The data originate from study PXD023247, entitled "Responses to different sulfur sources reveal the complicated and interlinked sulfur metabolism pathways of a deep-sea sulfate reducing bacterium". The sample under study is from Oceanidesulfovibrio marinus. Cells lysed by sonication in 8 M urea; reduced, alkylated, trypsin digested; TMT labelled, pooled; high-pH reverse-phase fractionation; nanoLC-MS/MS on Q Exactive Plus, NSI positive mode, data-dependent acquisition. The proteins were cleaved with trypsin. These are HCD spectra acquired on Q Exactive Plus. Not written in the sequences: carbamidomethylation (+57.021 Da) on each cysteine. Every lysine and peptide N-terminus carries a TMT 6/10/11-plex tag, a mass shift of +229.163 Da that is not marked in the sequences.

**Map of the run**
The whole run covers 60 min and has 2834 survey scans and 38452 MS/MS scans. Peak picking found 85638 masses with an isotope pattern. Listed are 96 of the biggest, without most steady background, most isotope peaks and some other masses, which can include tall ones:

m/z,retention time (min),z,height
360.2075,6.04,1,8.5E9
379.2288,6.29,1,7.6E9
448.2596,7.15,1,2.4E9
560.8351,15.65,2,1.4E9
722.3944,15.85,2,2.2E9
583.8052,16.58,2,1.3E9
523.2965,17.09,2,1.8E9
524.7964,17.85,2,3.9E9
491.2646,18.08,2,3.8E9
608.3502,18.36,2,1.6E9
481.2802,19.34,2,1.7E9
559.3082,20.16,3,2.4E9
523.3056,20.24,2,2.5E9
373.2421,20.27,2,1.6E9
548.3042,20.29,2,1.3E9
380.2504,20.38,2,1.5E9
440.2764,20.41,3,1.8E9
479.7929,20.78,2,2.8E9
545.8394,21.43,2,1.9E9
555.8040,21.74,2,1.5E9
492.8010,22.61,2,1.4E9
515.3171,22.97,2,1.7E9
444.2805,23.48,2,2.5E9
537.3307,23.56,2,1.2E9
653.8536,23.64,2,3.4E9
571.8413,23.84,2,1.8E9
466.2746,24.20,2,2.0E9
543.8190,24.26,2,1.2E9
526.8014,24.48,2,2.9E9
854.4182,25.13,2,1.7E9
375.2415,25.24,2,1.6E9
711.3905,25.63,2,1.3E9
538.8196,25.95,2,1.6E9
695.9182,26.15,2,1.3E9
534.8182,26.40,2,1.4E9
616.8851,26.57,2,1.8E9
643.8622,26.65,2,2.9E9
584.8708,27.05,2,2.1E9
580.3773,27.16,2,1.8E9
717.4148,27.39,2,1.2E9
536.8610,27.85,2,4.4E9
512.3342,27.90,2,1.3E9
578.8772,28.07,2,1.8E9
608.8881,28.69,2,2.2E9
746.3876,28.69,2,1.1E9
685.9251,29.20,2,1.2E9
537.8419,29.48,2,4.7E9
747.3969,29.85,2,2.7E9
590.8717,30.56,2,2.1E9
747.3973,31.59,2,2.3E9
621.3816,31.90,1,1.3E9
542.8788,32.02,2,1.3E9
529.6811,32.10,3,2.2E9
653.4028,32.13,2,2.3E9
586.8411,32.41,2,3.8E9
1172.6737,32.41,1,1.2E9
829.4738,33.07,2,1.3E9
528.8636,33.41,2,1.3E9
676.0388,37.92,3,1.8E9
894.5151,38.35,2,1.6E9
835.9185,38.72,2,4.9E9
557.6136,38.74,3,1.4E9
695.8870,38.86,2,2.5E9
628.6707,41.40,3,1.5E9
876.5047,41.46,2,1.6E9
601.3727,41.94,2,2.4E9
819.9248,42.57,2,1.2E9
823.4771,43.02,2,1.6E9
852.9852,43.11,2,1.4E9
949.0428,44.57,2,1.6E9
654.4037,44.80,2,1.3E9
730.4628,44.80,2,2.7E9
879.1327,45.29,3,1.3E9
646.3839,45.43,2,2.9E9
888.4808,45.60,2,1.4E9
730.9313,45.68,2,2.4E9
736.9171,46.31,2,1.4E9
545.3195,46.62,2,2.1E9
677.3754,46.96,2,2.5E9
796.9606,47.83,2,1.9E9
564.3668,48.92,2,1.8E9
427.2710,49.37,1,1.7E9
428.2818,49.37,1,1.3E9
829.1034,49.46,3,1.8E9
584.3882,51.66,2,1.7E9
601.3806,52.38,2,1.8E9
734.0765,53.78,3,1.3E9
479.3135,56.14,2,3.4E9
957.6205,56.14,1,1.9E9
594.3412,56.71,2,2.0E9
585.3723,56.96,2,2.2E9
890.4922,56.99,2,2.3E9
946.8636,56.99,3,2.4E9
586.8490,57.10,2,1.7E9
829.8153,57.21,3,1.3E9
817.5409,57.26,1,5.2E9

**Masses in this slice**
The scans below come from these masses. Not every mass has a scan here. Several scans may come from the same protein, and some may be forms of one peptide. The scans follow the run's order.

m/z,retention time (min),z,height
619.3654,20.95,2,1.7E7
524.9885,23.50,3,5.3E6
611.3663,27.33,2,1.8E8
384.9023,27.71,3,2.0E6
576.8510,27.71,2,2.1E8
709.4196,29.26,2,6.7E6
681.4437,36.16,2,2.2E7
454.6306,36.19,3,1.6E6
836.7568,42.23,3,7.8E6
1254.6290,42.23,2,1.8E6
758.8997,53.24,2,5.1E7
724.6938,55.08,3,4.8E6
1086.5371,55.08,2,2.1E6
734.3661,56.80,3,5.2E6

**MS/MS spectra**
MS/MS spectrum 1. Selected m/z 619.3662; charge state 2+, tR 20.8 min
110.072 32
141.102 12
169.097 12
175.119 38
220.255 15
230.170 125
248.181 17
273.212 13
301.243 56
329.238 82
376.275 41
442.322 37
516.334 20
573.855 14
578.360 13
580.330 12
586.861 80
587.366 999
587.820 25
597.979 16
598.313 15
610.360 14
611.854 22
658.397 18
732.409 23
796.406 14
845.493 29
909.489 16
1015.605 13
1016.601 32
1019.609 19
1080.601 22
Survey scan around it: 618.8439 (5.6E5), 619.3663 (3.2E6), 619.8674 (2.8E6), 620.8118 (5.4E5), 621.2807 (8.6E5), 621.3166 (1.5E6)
Best match: VISEGM[Oxidation]K
Match probability: 99%
Protein: TlpA family protein disulfide reductase (DQK91_14320, A0A6P1ZEX2)
Peak annotations: 587.366 (precursor-CH4SO^2+), 230.170 (intact tag), 329.238 (b1), 301.243 (a1), 376.275 (y1), 442.322 (b2), 845.493 (y6-CH4SO), 732.409 (y5-CH4SO), 516.334 (y3-CH4SO), 658.397 (b4), 909.489 (y6), 610.360 (precursor-H2O^2+), 796.406 (y5), 580.330 (y3)

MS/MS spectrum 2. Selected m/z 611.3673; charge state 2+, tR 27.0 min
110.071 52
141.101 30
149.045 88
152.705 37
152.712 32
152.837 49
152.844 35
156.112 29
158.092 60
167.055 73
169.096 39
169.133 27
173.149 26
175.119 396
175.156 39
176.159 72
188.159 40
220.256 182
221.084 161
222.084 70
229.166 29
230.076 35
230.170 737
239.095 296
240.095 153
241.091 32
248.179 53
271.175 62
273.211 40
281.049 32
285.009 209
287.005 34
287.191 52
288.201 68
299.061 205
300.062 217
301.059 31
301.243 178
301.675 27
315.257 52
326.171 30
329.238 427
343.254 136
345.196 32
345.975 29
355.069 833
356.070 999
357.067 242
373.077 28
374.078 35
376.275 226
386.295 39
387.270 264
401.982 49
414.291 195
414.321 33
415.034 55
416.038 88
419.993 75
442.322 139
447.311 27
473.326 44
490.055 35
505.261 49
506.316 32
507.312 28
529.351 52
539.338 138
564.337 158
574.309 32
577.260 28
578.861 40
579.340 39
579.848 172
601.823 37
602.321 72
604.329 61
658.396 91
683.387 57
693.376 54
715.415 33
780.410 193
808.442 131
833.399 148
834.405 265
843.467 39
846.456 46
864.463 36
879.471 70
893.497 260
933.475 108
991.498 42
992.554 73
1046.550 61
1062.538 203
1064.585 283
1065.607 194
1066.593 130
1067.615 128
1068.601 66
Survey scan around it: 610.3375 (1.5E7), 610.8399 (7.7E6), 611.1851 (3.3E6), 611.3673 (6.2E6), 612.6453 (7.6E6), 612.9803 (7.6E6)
Against scan 1, the neutral mass is about 16.00 Da lighter. Recurring here: that scan's b1, b2, b4 and y1. Shifted by that mass: that scan's y3 to 564.337, y5 to 780.410, y6 to 893.497.
Best match: VISEGMK
Match probability: 99%
Protein: TlpA family protein disulfide reductase (DQK91_14320, A0A6P1ZEX2)
Peak annotations: 230.170 (intact tag), 329.238 (b1), 893.497 (y6), 376.275 (y1), 780.410 (y5), 301.243 (a1), 564.337 (y3), 442.322 (b2), 658.396 (b4), 693.376 (y4), 529.351 (b3), 846.456 (b6), 715.415 (b5), 507.312 (y2)
Further peaks fit a co-eluting peptide: GSMVNDVIR (2+, m/z 610.34): 175.119 (y1), 288.201 (y2), 387.270 (y3), 505.261 (b3), 604.329 (b4), 833.399 (b6), 933.475 (y8)

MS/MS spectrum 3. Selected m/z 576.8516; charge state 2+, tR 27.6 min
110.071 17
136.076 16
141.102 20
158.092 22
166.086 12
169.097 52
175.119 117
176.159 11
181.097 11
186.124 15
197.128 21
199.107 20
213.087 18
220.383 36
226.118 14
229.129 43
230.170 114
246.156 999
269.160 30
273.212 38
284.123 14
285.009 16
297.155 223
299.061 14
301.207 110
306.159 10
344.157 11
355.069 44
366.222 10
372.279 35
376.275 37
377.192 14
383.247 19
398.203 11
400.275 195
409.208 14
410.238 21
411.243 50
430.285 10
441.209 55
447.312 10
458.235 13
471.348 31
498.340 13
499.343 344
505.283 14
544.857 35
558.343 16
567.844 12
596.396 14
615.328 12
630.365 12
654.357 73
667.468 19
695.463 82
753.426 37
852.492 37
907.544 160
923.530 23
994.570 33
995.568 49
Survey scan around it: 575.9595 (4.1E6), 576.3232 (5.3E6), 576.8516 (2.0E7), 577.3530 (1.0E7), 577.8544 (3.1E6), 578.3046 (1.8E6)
Best match: AVVPVPDAR
Match probability: 99%
Protein: Ribosome-binding ATPase YchF (ychF, A0A6P1ZN81)
Peak annotations: 246.156 (y2), 499.343 (b3), 400.275 (b2), 907.544 (b7), 175.119 (y1), 230.170 (intact tag), 301.207 (b1), 695.463 (b5), 654.357 (y6), 441.209 (y4-NH3), 229.129 (y2-NH3), 273.212 (a1), 852.492 (y8), 753.426 (y7), 372.279 (a2), 471.348 (a3), 158.092 (y1-NH3), 197.128 (internal VP), 667.468 (a5), 213.087 (internal PD), 284.123 (internal PDA), 409.208 (internal PVPD), 596.396 (b4), 458.235 (y4), 567.844 (precursor-H2O^2+), 344.157 (y3-NH3)

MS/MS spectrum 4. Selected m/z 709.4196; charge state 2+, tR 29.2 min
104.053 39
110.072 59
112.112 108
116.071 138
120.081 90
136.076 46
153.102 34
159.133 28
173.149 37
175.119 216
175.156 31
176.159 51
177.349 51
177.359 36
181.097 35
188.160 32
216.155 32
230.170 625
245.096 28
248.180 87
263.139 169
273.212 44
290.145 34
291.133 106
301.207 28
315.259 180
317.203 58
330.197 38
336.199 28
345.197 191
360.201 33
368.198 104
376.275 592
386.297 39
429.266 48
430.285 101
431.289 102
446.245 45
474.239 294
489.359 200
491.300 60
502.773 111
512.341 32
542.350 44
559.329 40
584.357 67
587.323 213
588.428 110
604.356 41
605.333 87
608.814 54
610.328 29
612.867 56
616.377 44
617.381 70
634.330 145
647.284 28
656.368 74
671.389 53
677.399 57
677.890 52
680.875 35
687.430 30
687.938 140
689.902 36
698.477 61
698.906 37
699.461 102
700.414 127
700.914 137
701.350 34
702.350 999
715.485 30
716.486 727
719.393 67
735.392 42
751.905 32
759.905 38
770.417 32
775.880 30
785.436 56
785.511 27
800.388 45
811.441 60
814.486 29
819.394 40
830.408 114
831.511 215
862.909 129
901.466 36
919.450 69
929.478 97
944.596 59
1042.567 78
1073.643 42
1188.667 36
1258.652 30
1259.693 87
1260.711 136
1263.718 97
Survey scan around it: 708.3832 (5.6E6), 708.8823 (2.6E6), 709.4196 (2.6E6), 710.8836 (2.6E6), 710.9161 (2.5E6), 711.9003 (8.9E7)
Best match: DELN[Deamidated]QVIK
Match probability: 99%
Protein: Lysine--tRNA ligase (lysS, A0ABX6NL36)
Peak annotations: 702.350 (b4), 716.486 (y4), 230.170 (intact tag), 376.275 (y1), 474.239 (b2), 831.511 (y5), 587.323 (b3), 489.359 (y2), 345.197 (b1), 700.914 (precursor-H2O^2+ isotope), 700.414 (precursor-H2O^2+), 830.408 (b5), 588.428 (y3), 699.461 (y4-NH3), 929.478 (b6), 1042.567 (b7), 698.477 (y4-H2O), 944.596 (y6), 317.203 (a1), 446.245 (a2), 1073.643 (y7), 559.329 (a3), 814.486 (y5-NH3)

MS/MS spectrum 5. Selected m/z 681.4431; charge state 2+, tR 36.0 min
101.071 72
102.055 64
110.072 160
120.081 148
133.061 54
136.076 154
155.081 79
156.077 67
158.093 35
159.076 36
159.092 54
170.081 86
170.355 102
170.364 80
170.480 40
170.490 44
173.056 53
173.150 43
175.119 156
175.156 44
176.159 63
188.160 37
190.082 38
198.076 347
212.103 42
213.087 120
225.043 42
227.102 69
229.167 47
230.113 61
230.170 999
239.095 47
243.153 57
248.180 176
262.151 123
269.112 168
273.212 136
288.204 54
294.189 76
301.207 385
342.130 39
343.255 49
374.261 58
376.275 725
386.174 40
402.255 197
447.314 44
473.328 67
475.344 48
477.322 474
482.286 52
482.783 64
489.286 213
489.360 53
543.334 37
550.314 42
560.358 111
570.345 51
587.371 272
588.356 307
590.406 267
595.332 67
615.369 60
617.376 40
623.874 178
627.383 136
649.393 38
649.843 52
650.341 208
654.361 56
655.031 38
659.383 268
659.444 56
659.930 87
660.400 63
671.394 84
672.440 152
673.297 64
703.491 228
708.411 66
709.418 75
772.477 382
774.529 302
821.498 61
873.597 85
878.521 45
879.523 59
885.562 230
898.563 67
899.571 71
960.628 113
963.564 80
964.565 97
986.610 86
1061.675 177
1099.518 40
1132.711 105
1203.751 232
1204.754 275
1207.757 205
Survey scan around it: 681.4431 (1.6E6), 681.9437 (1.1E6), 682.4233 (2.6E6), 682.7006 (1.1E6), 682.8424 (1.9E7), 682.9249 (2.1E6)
Best match: ATSVALITK
Match probability: 99%
Protein: Lysine--tRNA ligase (lysS, A0ABX6NL36)
Peak annotations: 230.170 (intact tag), 376.275 (y1), 477.322 (y2), 301.207 (b1), 772.477 (b6), 588.356 (b4), 774.529 (y5), 590.406 (y3), 885.562 (b7), 703.491 (y4), 489.286 (b3), 402.255 (b2), 1061.675 (y8), 672.440 (precursor-H2O^2+), 273.212 (a1), 960.628 (y7), 560.358 (a4), 986.610 (b8), 873.597 (y6), 374.261 (a2), 570.345 (b4-H2O)

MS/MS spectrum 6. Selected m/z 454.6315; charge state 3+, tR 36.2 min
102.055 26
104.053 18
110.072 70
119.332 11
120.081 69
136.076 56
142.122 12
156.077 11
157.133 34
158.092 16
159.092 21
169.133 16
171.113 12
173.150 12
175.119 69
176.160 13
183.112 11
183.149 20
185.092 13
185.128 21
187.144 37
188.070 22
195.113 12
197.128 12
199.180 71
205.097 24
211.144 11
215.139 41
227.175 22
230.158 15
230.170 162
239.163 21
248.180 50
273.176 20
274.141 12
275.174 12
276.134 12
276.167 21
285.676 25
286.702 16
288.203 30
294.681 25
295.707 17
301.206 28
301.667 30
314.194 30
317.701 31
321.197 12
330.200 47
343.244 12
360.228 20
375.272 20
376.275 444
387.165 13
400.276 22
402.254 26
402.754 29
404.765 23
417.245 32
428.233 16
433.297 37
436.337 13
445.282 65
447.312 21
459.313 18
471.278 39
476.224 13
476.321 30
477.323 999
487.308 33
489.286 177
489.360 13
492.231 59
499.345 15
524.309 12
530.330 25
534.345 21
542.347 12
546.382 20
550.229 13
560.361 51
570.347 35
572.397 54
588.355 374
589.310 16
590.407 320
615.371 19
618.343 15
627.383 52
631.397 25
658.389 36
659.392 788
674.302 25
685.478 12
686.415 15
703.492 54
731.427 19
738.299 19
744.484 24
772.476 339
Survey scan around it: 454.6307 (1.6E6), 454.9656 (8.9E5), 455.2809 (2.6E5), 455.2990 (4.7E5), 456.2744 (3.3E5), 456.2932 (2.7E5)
Same neutral mass as scan 5, in a different charge state and at about the same time. Recurring here: that scan's b2, b3, b4, b6, y1, y2, y3 and y4.
Best match: ATSVALITK
Match probability: 99%
Protein: Lysine--tRNA ligase (lysS, A0ABX6NL36)
Peak annotations: 477.323 (y2), 659.392 (b5), 376.275 (y1), 588.355 (b4), 772.476 (b6), 590.407 (y3), 489.286 (b3), 230.170 (intact tag), 199.180 (internal LI-CO), 572.397 (y3-H2O), 703.492 (y4), 560.361 (a4), 215.139 (internal IT), 471.278 (b3-H2O), 187.144 (internal IT-CO), 570.347 (b4-H2O), 157.133 (internal AL-CO), 301.206 (b1), 402.254 (b2), 631.397 (a5), 744.484 (a6), 227.175 (internal LI), 239.163 (y2^2+), 185.128 (internal AL), 459.313 (y2-H2O), 295.707 (y3^2+), 286.702 (y3-H2O^2+), 230.158 (y2-H2O^2+), 343.244 (y4-H2O^2+), 171.113 (internal VA), 197.128 (internal IT-H2O), 685.478 (y4-H2O)

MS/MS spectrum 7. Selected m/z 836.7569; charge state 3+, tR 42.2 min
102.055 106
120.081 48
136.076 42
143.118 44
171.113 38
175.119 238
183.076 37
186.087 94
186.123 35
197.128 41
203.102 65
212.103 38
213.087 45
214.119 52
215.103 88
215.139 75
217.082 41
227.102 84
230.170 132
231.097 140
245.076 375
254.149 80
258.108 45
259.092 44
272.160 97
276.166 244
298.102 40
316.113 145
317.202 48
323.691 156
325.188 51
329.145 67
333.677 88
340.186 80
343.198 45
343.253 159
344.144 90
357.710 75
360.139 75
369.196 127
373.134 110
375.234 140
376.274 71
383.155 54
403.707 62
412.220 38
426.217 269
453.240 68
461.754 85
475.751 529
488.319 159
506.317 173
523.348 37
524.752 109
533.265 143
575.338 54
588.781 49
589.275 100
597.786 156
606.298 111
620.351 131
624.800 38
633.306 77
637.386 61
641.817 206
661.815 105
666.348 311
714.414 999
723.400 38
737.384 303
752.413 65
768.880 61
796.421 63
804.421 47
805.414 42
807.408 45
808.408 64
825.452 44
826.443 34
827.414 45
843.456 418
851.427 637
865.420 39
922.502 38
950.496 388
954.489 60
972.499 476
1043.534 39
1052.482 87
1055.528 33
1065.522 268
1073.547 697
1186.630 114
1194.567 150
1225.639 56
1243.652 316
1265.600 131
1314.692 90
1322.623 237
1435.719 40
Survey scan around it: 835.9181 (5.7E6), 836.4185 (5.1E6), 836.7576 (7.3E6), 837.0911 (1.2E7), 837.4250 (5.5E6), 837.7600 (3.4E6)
Best match: IYCANVDEAGLTEEPELVTR
Match probability: 99%
Protein: Ribosome-binding ATPase YchF (ychF, A0A6P1ZN81)
Peak annotations: 714.414 (y6), 1073.547 (y9), 851.427 (b5), 972.499 (y8), 843.456 (y7), 950.496 (b6), 245.076 (internal DE), 1243.652 (y11), 666.348 (b3), 737.384 (b4), 1065.522 (b7), 276.166 (y2), 175.119 (y1), 1322.623 (b10), 506.317 (b2), 343.253 (b1), 488.319 (y4), 1194.567 (b8), 316.113 (internal DEA), 231.097 (internal TE), 375.234 (y3), 230.170 (intact tag), 1265.600 (b9), 1186.630 (y10), 373.134 (internal DEAG), 102.055 (imm E), 272.160 (internal GLT), 186.087 (internal AN), 1314.692 (y12), 344.144 (internal VDE), 215.103 (internal VD), 227.102 (internal EP), 340.186 (internal PEL), 254.149 (internal GLT-H2O), 360.139 (internal TEE), 215.139 (internal LT), 357.710 (y6^2+), 329.145 (internal NVD), 203.102 (internal TE-CO), 954.489 (y8-H2O), 1225.639 (y11-H2O), 214.119 (internal NV), 343.198 (internal AGLT), 258.108 (internal EAG), 213.087 (internal TE-H2O), 259.092 (internal EE), 143.118 (internal GL-CO), 825.452 (y7-H2O), 136.076 (imm Y), 197.128 (internal LT-H2O), 217.082 (internal DE-CO), 1435.719 (b11), 298.102 (internal DEA-H2O), 922.502 (a6), 171.113 (internal GL), 186.123 (internal NV-CO), 1055.528 (y9-H2O)

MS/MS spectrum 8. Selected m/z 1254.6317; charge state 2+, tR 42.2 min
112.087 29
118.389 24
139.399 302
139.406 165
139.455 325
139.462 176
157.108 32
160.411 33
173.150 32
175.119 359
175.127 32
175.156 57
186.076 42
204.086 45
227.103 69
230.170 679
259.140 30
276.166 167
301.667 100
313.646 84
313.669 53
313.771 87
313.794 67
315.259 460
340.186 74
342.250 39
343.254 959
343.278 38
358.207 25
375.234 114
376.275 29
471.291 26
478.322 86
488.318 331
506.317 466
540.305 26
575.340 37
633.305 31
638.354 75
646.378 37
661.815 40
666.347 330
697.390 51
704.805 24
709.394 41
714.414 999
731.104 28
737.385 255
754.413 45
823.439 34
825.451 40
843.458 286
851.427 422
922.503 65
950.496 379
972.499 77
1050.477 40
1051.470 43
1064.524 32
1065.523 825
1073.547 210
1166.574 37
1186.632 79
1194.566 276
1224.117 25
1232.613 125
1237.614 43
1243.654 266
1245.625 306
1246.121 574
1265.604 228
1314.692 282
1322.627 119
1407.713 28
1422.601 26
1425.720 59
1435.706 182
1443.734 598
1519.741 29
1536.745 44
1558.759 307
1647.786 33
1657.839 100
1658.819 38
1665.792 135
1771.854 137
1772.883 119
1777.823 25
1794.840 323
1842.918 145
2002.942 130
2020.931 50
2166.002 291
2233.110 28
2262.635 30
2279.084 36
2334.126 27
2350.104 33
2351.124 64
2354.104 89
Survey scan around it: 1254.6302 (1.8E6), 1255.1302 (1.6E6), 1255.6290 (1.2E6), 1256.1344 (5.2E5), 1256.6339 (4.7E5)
The same neutral mass as scan 7, at another charge and at about the same time. Shared peaks include scan 7's y4, y6, y7, y8, y9, y10, y11 and y12.
Best match: IYCANVDEAGLTEEPELVTR
Match probability: 99%
Protein: Ribosome-binding ATPase YchF (ychF, A0A6P1ZN81)
Peak annotations: 714.414 (y6), 343.254 (b1), 1065.523 (b7), 230.170 (intact tag), 1443.734 (y13), 1246.121 (precursor-NH3^2+), 506.317 (b2), 315.259 (a1), 851.427 (b5), 950.496 (b6), 175.119 (y1), 488.318 (y4), 666.347 (b3), 1794.840 (b14), 1558.759 (y14), 1245.625 (precursor-H2O^2+), 2166.002 (y19), 843.458 (y7), 1314.692 (y12), 1194.566 (b8), 1243.654 (y11), 737.385 (b4), 1265.604 (b9), 1073.547 (y9), 1435.706 (b11), 276.166 (y2), 1842.918 (y17), 1771.854 (y16), 1665.792 (b13), 2002.942 (y18), 1322.627 (b10), 375.234 (y3), 1657.839 (y15), 478.322 (a2), 1186.632 (y10), 972.499 (y8), 638.354 (a3), 340.186 (internal PEL), 227.103 (internal EP), 922.503 (a6), 1425.720 (y13-H2O), 697.390 (y6-NH3), 2020.931 (b16), 1536.745 (b12), 1237.614 (a9), 709.394 (a4), 825.451 (y7-H2O), 1166.574 (a8), 1647.786 (b13-H2O), 157.108 (y1-H2O), 259.140 (y2-NH3), 1519.741 (b12-NH3), 112.087 (imm R-NH3), 1407.713 (a11), 2334.126 (b19), 471.291 (y4-NH3), 540.305 (internal PELVT), 1777.823 (b14-NH3), 358.207 (y3-NH3)

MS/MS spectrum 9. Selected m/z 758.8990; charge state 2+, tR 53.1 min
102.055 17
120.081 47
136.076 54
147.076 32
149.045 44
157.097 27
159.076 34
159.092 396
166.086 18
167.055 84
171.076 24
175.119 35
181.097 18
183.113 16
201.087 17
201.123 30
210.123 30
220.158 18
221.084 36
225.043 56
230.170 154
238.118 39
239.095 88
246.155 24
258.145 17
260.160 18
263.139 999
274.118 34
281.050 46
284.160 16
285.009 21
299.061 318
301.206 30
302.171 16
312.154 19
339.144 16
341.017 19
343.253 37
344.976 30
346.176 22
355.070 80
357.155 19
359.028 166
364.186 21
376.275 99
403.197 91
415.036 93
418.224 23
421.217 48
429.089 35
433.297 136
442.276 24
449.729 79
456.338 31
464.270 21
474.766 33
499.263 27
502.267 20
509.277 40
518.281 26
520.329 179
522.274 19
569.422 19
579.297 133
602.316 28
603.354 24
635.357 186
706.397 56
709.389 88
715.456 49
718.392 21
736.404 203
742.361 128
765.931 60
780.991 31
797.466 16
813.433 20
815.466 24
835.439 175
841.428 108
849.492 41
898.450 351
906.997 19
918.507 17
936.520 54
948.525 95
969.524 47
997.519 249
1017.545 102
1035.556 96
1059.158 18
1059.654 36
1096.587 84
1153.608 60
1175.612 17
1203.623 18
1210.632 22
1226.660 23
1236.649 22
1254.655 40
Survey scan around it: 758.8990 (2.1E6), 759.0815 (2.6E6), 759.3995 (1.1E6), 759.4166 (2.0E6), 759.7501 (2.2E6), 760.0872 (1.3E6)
Best match: AYDYVGVVGTPF
Match probability: 99%
Protein: TlpA family protein disulfide reductase (DQK91_14320, A0A6P1ZEX2)
Peak annotations: 263.139 (y2), 898.450 (b6), 997.519 (b7), 230.170 (intact tag), 579.297 (b3), 742.361 (b4), 841.428 (b5), 403.197 (y4-H2O), 1096.587 (b8), 1153.608 (b9), 136.076 (imm Y), 120.081 (imm F), 969.524 (a7), 1254.655 (b10), 301.206 (b1), 1226.660 (a10), 346.176 (y3-H2O), 1236.649 (b10-H2O), 364.186 (y3), 464.270 (b2), 502.267 (y5-H2O), 813.433 (a5), 166.086 (y1), 258.145 (internal VGT)

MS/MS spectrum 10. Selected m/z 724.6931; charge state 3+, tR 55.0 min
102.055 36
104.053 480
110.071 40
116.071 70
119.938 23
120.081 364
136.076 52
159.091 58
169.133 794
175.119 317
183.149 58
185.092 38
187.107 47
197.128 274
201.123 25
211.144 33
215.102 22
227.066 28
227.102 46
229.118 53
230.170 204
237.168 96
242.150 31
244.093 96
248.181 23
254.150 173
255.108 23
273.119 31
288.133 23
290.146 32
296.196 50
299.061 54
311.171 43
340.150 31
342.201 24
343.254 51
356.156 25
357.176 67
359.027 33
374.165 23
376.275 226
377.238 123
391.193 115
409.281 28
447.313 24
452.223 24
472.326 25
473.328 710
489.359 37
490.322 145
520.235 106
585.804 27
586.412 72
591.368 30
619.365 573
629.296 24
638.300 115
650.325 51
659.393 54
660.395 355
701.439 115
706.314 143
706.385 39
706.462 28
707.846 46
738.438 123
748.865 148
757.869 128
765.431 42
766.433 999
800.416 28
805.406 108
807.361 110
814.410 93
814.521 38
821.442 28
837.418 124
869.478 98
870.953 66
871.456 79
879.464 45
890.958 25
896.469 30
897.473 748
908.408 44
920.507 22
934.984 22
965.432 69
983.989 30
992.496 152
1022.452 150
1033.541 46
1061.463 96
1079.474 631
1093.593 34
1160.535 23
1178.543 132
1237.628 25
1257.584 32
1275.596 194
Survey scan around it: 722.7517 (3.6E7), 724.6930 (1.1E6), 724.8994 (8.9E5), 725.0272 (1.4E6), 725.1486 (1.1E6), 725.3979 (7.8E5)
Best match: FIEFMPVGGGTTWETDR
Match probability: 99%
Protein: GTP 3',8-cyclase (moaA, A0A6P1ZJE9)
Peak annotations: 766.433 (b4), 169.133 (internal PV-CO), 897.473 (b5), 1079.474 (y10), 619.365 (b3), 104.053 (imm M), 120.081 (imm F), 175.119 (y1), 197.128 (internal PV), 230.170 (intact tag), 1275.596 (y12), 254.150 (internal PVG), 1022.452 (y9), 490.322 (b2), 706.314 (y5), 1178.543 (y11), 377.238 (b1), 738.438 (a4), 391.193 (y3), 638.300 (y12^2+), 807.361 (y6), 520.235 (y4), 869.478 (a5), 1061.463 (y10-H2O), 965.432 (y8), 159.091 (imm W), 879.464 (b5-H2O), 908.408 (y7), 311.171 (internal PVGG), 102.055 (imm E), 1093.593 (b7), 1257.584 (y12-H2O), 290.146 (y2), 273.119 (y2-NH3), 591.368 (a3), 629.296 (y12-H2O^2+), 374.165 (y3-NH3), 288.133 (internal TW), 1160.535 (y11-H2O)
Further peaks fit a co-eluting peptide: EYSIDPVHENTILQDVIDLPK (4+, m/z 724.90): 376.275 (y1), 473.328 (y2), 586.412 (y3), 701.439 (y4), 814.521 (y5), 837.418 (b5), 1033.541 (b7)

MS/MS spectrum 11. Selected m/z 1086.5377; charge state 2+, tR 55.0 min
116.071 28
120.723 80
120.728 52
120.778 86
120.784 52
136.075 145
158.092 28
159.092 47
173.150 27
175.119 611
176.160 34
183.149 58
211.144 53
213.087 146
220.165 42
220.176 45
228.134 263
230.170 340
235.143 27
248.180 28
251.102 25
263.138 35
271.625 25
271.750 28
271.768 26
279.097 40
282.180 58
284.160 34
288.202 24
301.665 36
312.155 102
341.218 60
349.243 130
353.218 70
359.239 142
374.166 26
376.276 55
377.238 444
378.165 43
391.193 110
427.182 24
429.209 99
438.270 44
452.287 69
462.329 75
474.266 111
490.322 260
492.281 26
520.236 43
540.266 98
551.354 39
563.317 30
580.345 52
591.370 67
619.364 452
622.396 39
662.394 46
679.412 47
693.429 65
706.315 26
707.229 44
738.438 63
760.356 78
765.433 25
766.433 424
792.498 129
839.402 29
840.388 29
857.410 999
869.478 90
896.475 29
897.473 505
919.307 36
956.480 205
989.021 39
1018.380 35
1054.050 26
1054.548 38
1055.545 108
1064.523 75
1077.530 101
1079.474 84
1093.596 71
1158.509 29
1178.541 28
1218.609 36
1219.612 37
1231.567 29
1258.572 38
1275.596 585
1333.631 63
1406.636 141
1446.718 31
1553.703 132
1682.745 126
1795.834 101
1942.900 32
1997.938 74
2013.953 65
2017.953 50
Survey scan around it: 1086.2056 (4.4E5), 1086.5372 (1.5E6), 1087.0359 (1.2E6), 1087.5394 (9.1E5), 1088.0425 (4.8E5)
Same neutral mass as scan 10, in a different charge state and at about the same time. Shared peaks include scan 10's b7, y1, y3, y4, y5, y10, y11 and y12.
Best match: FIEFMPVGGGTTWETDR
Match probability: 99%
Protein: GTP 3',8-cyclase (moaA, A0A6P1ZJE9)
Peak annotations: 175.119 (y1), 1275.596 (y12), 897.473 (b5), 619.364 (b3), 377.238 (b1), 766.433 (b4), 230.170 (intact tag), 490.322 (b2), 1406.636 (y13), 1553.703 (y14), 349.243 (a1), 1682.745 (y15), 391.193 (y3), 1077.530 (precursor-H2O^2+), 1795.834 (y16), 869.478 (a5), 1079.474 (y10), 462.329 (a2), 1997.938 (b16), 1093.596 (b7), 591.370 (a3), 738.438 (a4), 159.092 (imm W), 520.236 (y4), 1258.572 (y12-NH3), 158.092 (y1-NH3), 1178.541 (y11), 706.315 (y5), 374.166 (y3-NH3)

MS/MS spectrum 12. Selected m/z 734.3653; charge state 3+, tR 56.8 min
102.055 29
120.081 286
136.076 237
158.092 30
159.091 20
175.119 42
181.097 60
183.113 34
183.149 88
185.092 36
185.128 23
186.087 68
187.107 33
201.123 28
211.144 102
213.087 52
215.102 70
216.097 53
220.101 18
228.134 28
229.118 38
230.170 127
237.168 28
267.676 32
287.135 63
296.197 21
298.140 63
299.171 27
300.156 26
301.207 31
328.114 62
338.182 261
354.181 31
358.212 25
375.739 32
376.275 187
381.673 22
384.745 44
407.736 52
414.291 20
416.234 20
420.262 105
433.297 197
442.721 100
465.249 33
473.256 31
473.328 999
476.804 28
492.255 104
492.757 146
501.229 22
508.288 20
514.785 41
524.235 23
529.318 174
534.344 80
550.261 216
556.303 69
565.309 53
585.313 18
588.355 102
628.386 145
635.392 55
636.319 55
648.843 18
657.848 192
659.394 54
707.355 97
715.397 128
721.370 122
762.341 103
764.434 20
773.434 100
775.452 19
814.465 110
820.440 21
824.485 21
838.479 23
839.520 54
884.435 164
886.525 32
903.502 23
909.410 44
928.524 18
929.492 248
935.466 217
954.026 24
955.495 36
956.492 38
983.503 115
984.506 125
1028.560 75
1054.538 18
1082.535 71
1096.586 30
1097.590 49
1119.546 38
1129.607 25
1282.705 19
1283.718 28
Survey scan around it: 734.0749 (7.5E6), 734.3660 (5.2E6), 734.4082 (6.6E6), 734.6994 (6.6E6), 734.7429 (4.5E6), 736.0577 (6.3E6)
Best match: DQYALDFPLFPDPDYR
Match probability: 99%
Protein: TlpA family protein disulfide reductase (DQK91_14320, A0A6P1ZEX2)
Peak annotations: 120.081 (imm F), 338.182 (y2), 136.076 (imm Y), 935.466 (b6), 550.261 (y4), 230.170 (intact tag), 762.341 (y6), 707.355 (b4), 1082.535 (b7), 328.114 (internal DPD), 636.319 (b3), 909.410 (y7), 175.119 (y1), 1119.546 (y9), 473.256 (b2), 158.092 (y1-NH3), 300.156 (internal ALD), 358.212 (internal FPL), 381.673 (y6^2+), 820.440 (b5), 1054.538 (a7)

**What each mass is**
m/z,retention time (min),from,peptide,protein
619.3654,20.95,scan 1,VISEGM[Oxidation]K,TlpA family protein disulfide reductase (A0A6P1ZEX2)
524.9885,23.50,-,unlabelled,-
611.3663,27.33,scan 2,VISEGMK,TlpA family protein disulfide reductase (A0A6P1ZEX2)
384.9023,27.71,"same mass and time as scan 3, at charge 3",AVVPVPDAR,ychF
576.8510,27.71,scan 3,AVVPVPDAR,ychF
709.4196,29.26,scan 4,DELN[Deamidated]QVIK,lysS
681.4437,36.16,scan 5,ATSVALITK,lysS
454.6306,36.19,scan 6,ATSVALITK,lysS
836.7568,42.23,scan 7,IYCANVDEAGLTEEPELVTR,ychF
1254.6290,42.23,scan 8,IYCANVDEAGLTEEPELVTR,ychF
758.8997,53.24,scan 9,AYDYVGVVGTPF,TlpA family protein disulfide reductase (A0A6P1ZEX2)
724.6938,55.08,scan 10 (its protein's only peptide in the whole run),FIEFMPVGGGTTWETDR,moaA (rests on one peptide)
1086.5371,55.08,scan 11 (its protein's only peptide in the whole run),FIEFMPVGGGTTWETDR,moaA (rests on one peptide)
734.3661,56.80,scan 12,DQYALDFPLFPDPDYR,TlpA family protein disulfide reductase (A0A6P1ZEX2)

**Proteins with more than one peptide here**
- Scans 1, 2, 9 and 12: 3 peptides of TlpA family protein disulfide reductase (DQK91_14320, A0A6P1ZEX2). These scans cover residues 39-45 and 134-161 of its 200 residues.
- Scans 3, 7 and 8: 2 peptides of Ribosome-binding ATPase YchF (ychF, A0A6P1ZN81). These scans cover residues 43-51 and 203-222 of its 364 residues.
- Scans 4, 5 and 6: 2 peptides of Lysine--tRNA ligase (lysS, A0ABX6NL36). These scans cover residues 9-16 and 136-144 of its 503 residues.